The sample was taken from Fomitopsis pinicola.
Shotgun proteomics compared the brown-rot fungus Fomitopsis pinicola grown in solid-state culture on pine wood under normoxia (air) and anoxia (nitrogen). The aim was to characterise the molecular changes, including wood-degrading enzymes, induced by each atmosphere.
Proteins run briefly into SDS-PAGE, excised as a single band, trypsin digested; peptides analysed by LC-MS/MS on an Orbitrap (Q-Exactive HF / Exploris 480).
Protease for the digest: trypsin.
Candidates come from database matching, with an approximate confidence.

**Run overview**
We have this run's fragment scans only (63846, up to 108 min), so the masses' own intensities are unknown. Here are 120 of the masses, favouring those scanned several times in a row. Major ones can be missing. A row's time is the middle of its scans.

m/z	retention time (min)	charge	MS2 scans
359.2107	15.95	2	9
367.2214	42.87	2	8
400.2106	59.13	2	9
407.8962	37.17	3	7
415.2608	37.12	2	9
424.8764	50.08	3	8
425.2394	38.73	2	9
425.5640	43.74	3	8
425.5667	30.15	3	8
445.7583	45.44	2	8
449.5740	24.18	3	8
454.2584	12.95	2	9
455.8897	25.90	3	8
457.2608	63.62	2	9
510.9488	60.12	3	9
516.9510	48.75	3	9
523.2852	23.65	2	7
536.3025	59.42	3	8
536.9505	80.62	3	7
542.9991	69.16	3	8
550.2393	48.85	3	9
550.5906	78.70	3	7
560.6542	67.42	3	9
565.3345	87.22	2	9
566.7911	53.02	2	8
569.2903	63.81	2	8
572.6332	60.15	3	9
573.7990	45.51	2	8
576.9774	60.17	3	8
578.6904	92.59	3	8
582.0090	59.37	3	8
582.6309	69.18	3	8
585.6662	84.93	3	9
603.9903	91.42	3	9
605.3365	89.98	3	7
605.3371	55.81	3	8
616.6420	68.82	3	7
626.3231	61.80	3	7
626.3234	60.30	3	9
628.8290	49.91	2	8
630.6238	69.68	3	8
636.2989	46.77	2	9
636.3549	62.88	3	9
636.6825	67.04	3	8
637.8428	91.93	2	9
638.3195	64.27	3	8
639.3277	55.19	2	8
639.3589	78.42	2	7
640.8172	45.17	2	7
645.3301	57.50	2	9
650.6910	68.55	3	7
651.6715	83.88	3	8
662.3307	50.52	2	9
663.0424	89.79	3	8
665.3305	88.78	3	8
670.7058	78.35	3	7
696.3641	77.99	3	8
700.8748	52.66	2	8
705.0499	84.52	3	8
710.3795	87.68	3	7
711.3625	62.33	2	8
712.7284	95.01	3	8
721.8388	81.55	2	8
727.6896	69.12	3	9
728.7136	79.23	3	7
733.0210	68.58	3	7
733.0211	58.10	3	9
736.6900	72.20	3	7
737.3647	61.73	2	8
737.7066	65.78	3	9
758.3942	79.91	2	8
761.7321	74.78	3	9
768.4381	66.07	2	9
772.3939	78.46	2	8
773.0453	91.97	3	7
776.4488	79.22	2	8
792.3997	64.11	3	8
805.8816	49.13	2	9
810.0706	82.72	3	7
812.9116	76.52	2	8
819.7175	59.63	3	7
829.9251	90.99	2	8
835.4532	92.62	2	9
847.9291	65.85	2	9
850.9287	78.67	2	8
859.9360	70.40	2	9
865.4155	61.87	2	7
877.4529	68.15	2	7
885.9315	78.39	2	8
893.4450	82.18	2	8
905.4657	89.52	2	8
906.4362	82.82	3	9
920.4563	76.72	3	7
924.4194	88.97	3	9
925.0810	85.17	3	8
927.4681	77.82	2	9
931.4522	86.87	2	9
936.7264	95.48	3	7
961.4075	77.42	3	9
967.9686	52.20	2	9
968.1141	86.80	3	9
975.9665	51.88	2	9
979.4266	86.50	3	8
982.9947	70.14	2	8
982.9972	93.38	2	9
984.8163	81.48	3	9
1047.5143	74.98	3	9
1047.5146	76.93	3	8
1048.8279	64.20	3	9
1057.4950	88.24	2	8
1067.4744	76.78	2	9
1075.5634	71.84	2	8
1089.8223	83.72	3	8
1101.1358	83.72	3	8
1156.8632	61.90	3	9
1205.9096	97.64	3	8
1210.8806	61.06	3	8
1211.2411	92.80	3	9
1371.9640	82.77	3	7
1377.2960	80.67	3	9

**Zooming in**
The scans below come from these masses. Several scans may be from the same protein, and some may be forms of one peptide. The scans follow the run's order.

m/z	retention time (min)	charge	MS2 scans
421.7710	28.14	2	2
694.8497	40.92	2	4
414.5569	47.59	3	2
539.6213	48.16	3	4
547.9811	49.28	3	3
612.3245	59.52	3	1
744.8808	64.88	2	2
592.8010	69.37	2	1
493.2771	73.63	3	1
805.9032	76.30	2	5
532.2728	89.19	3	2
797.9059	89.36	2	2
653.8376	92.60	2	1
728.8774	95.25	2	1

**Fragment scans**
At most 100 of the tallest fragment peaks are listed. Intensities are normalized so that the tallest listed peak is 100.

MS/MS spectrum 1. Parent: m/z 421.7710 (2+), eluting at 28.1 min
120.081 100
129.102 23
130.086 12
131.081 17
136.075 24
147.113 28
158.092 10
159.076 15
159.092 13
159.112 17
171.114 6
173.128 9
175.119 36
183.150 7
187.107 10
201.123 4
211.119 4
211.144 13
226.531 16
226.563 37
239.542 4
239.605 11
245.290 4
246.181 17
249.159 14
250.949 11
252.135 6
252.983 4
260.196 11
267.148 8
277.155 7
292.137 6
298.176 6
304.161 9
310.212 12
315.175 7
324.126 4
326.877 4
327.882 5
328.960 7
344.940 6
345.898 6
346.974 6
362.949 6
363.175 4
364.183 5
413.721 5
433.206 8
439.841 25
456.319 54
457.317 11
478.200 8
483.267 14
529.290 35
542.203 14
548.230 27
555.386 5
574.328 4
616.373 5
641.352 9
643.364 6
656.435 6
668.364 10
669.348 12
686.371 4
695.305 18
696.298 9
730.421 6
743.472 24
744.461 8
Marked peaks: 129.102 -> y1-18 | 130.086 -> y1-17 | 147.113 -> y1 | 159.112 -> a2 | 187.107 -> b2 | 246.181 -> y2 | 456.319 -> y4 | 555.386 -> y5 | 656.435 -> y6 | 743.472 -> y7
Sequence: VSTVPIVK
Estimated confidence: secure

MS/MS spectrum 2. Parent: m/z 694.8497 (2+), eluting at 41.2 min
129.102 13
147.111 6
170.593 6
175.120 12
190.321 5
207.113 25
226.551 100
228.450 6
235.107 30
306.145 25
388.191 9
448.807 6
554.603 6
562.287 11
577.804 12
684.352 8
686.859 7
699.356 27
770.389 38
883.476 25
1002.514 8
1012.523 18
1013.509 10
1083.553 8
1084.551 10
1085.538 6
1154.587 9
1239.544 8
Marked peaks: 175.120 -> y1 | 207.113 -> a2 | 235.107 -> b2 | 306.145 -> b3 | 562.287 -> y5 | 577.804 -> y11^2 | 699.356 -> y6 | 770.389 -> y7 | 883.476 -> y8 | 1012.523 -> y9 | 1083.553 -> y10 | 1084.551 -> y10 iso1 | 1154.587 -> y11
Sequence: SFAAEIAHNVSSR
Estimated confidence: secure

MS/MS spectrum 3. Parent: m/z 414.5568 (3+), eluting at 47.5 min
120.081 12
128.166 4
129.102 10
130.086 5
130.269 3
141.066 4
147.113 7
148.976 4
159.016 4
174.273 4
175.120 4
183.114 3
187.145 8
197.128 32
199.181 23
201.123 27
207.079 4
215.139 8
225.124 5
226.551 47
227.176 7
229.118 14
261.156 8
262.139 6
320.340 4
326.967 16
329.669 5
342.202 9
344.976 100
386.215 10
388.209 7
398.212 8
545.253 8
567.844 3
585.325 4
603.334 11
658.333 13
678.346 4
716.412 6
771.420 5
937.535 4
Marked peaks: 129.102 -> y1-18 | 130.086 -> y1-17 | 147.113 -> y1 | 215.139 -> a2 | 225.124 -> b2-18 | 261.156 -> y2 | 329.669 -> y5^2 | 386.215 -> y6^2 | 398.212 -> y3 | 545.253 -> y4 | 658.333 -> y5 | 771.420 -> y6
Sequence: ELDLLLM[+15.9949]HNK
Estimated confidence: secure

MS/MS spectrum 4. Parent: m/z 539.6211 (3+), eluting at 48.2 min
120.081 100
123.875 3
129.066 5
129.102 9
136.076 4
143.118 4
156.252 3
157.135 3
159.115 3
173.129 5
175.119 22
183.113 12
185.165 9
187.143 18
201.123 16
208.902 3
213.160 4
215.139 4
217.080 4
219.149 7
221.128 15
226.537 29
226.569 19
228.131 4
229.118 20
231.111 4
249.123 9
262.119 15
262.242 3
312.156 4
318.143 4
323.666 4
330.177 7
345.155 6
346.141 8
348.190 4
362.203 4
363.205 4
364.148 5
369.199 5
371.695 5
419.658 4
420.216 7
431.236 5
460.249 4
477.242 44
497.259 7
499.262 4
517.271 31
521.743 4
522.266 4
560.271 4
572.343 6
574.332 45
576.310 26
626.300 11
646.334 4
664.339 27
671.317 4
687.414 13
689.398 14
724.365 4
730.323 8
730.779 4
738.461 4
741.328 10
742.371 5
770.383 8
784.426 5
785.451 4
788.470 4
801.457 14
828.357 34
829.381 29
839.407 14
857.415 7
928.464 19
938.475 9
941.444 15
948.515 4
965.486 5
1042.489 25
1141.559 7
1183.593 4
Marked peaks: 175.119 -> y1 | 363.205 -> y3 | 420.216 -> y4 | 477.242 -> y5 | 576.310 -> y6 | 689.398 -> y7 | 730.323 -> b6 | 788.470 -> y8 | 829.381 -> b7 | 928.464 -> b8
Sequence: KEDIDEVVLVGGSTR
Estimated confidence: secure
Probably co-isolated: LDTFVTLSDEQGHR, charge 3, m/z 539.93; its peaks: 229.118 -> b2 | 369.199 -> y3 | 497.259 -> y4 | 626.300 -> y5 | 741.328 -> y6 | 828.357 -> y7 | 941.444 -> y8 | 1042.489 -> y9 | 1141.559 -> y10

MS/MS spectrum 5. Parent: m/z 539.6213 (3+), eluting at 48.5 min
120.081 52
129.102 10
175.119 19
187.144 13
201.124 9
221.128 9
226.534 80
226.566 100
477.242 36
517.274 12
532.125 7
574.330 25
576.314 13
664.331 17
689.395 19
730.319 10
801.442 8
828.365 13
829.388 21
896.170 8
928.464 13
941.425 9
The same precursor as scan 4 and at about the same time. The peaks in common include scan 4's b7, b8, y1, y5, y6 and y7.
Marked peaks: 175.119 -> y1 | 477.242 -> y5 | 576.314 -> y6 | 689.395 -> y7 | 829.388 -> b7 | 928.464 -> b8
Sequence: KEDIDEVVLVGGSTR
Estimated confidence: probable

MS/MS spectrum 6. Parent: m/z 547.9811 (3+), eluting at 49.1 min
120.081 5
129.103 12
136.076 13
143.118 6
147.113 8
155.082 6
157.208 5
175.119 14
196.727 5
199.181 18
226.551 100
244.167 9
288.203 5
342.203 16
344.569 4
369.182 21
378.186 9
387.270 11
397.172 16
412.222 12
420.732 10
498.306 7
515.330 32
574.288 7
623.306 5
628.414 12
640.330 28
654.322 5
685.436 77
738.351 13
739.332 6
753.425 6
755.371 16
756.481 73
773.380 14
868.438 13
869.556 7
Marked peaks: 175.119 -> y1 | 288.203 -> y2 | 378.186 -> b8-18^2 | 387.270 -> y3 | 412.222 -> b4-17 | 498.306 -> y4-17 | 515.330 -> y4 | 628.414 -> y5 | 654.322 -> b7-18 | 685.436 -> y6 | 755.371 -> b8-18 | 773.380 -> b8 | 869.556 -> y8
Sequence: QATKDAGTIAGLQVLR
Estimated confidence: secure

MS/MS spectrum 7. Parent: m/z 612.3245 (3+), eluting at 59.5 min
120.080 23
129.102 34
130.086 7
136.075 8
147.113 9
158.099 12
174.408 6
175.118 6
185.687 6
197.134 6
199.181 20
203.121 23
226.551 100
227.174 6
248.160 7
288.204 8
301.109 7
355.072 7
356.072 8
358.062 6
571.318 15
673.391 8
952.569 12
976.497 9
Marked peaks: none made
Sequence: unknown

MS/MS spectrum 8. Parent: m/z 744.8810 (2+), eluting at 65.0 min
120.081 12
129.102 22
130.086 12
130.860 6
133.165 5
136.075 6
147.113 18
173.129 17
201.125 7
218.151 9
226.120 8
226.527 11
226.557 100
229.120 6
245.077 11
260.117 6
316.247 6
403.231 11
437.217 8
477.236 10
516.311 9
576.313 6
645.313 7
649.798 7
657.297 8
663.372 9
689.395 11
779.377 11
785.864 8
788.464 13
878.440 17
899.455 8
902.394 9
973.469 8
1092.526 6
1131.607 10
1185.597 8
Relative to scan 4, this peptide measures about 128.09 Da lighter. Recurring here: that scan's y5, y6, y7 and y8.
Marked peaks: 245.077 -> b2 | 477.236 -> y5 | 576.313 -> y6 | 689.395 -> y7 | 788.464 -> y8 | 1131.607 -> y11
Sequence: EDIDEVVLVGGSTR
Estimated confidence: probable

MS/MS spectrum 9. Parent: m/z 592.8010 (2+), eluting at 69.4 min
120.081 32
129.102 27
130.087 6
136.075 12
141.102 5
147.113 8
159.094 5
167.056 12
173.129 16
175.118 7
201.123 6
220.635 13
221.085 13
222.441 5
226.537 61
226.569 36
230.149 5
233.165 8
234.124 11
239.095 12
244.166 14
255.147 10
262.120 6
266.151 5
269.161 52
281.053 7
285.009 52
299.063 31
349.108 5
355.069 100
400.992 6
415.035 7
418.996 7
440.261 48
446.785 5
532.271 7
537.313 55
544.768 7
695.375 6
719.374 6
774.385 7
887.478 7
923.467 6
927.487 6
Marked peaks: 120.081 -> immonium F | 129.102 -> y1-18 | 130.087 -> y1-17 | 147.113 -> y1 | 234.124 -> a2 | 262.120 -> b2 | 695.375 -> y7 | 923.467 -> y9
Sequence: NFDLGFGVTSK
Estimated confidence: outside chance

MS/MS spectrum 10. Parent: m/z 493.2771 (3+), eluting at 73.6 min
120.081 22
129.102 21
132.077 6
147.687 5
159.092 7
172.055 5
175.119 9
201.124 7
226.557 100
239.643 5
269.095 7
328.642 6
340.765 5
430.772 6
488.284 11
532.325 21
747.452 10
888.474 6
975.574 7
Marked peaks: 120.081 -> immonium F | 175.119 -> y1 | 430.772 -> y7^2 | 488.284 -> y8^2 | 532.325 -> y4 | 747.452 -> y6
Sequence: NQFLDLSKPLFR
Estimated confidence: probable

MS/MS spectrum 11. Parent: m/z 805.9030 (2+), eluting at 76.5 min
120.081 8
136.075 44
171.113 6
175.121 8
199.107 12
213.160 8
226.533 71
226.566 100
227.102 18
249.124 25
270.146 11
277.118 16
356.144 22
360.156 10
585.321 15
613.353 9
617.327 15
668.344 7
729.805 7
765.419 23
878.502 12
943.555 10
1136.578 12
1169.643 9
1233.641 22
Marked peaks: 120.081 -> immonium F | 249.124 -> a2 | 277.118 -> b2 | 356.144 -> int PEE | 360.156 -> b3-18 | 585.321 -> y11-64^2 | 617.327 -> y11^2 | 765.419 -> y7 | 878.502 -> y8 | 1136.578 -> y10 | 1169.643 -> y11-64 | 1233.641 -> y11
Sequence: EFTPEEISAM[+15.9949]VLTK
Estimated confidence: probable

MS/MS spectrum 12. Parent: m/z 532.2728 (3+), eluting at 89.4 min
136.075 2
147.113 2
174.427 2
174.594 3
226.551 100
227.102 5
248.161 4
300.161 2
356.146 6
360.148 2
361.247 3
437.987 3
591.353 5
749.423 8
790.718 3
Marked peaks: 147.113 -> y1 | 248.161 -> y2 | 361.247 -> y3 | 591.353 -> y5 | 749.423 -> y7
Sequence: EFTPEEISAMVLTK
Estimated confidence: probable

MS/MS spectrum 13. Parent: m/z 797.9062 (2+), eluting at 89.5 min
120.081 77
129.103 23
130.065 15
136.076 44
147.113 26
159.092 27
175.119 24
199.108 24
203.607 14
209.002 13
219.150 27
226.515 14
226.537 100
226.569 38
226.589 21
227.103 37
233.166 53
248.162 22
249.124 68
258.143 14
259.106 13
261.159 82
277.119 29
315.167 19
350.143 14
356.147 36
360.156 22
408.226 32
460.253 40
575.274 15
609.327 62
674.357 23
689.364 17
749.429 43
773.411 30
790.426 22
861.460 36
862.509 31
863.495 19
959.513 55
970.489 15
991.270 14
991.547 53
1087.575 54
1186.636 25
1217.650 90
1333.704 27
Same neutral mass as scan 12, in a different charge state and at about the same time. Recurring here: scan 12's y1, y2 and y7.
Marked peaks: 120.081 -> immonium F | 129.103 -> y1-18 | 147.113 -> y1 | 248.162 -> y2 | 249.124 -> a2 | 259.106 -> b2-18 | 277.119 -> b2 | 356.147 -> int PEE | 360.156 -> b3-18 | 609.327 -> y11^2 | 749.429 -> y7 | 862.509 -> y8 | 991.547 -> y9 | 1217.650 -> y11
Sequence: EFTPEEISAMVLTK
Estimated confidence: secure
Probably co-isolated: FIFVQSVVVDGLDR, charge 2, m/z 797.44; its peaks: 175.119 -> y1 | 261.159 -> b2 | 408.226 -> b3 | 460.253 -> y4 | 959.513 -> y9 | 1087.575 -> y10

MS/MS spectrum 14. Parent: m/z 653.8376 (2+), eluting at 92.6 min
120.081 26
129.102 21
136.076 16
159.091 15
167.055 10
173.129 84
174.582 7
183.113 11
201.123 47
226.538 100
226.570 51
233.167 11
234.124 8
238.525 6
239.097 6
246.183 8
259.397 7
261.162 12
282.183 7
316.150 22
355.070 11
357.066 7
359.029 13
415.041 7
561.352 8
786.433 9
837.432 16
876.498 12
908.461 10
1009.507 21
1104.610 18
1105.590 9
Marked peaks: none made
Sequence: unidentified

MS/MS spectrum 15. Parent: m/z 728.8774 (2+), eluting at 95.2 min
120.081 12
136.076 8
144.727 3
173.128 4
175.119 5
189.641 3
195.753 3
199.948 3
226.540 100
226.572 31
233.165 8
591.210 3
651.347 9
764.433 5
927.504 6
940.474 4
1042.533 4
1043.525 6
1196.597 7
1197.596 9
Marked peaks: 120.081 -> immonium F | 136.076 -> immonium Y | 175.119 -> y1 | 233.165 -> a2 | 651.347 -> y5 | 764.433 -> y6 | 927.504 -> y7 | 1042.533 -> y8 | 1196.597 -> y10 | 1197.596 -> y10 iso1
Sequence: LFGPDYLEVFTR
Estimated confidence: secure

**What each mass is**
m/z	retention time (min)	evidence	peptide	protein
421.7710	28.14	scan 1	VSTVPIVK	60S ribosomal protein L32 (S8ELU6)
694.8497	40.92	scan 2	SFAAEIAHNVSSR	60S ribosomal protein L32 (S8ELU6)
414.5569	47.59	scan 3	ELDLLLM[+15.9949]HNK	60S ribosomal protein L32 (S8ELU6)
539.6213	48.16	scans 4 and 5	KEDIDEVVLVGGSTR	non-chaperonin molecular chaperone ATPase (A0A165NBA2)
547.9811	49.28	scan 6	QATKDAGTIAGLQVLR	non-chaperonin molecular chaperone ATPase (A0A165NBA2)
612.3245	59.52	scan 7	unknown	-
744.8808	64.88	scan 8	EDIDEVVLVGGSTR	non-chaperonin molecular chaperone ATPase (A0A165NBA2)
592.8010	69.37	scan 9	NFDLGFGVTSK (only a guess)	Ceramide very long chain fatty acid hydroxylase (S8F714), if the peptide is right
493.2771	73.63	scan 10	NQFLDLSKPLFR	Ceramide very long chain fatty acid hydroxylase (S8F714)
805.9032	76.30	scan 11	EFTPEEISAM[+15.9949]VLTK	non-chaperonin molecular chaperone ATPase (A0A165NBA2)
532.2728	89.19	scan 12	EFTPEEISAMVLTK	non-chaperonin molecular chaperone ATPase (A0A165NBA2)
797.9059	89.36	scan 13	EFTPEEISAMVLTK	non-chaperonin molecular chaperone ATPase (A0A165NBA2)
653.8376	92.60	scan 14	unknown	-
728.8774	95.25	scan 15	LFGPDYLEVFTR	Ceramide very long chain fatty acid hydroxylase (S8F714)

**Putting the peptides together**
- Scans 1, 2 and 3: 3 peptides of 60S ribosomal protein L32 (FOMPIDRAFT_1021958, S8ELU6, Fomitopsis schrenkii). These scans cover residues 2-9 and 79-101 of its 128 residues.
- Scans 4, 5, 6, 8, 11, 12 and 13: 4 peptides of non-chaperonin molecular chaperone ATPase (DAEQUDRAFT_729877, A0A165NBA2, Daedalea quercina). These scans cover residues 157-170, 200-215 and 371-385 of its 675 residues.
- Scans 10 and 15: 2 peptides of Ceramide very long chain fatty acid hydroxylase (FOMPIDRAFT_1025049, S8F714, Fomitopsis schrenkii). These scans cover residues 114-125 and 153-164 of its 372 residues. Scan 9 may belong here too.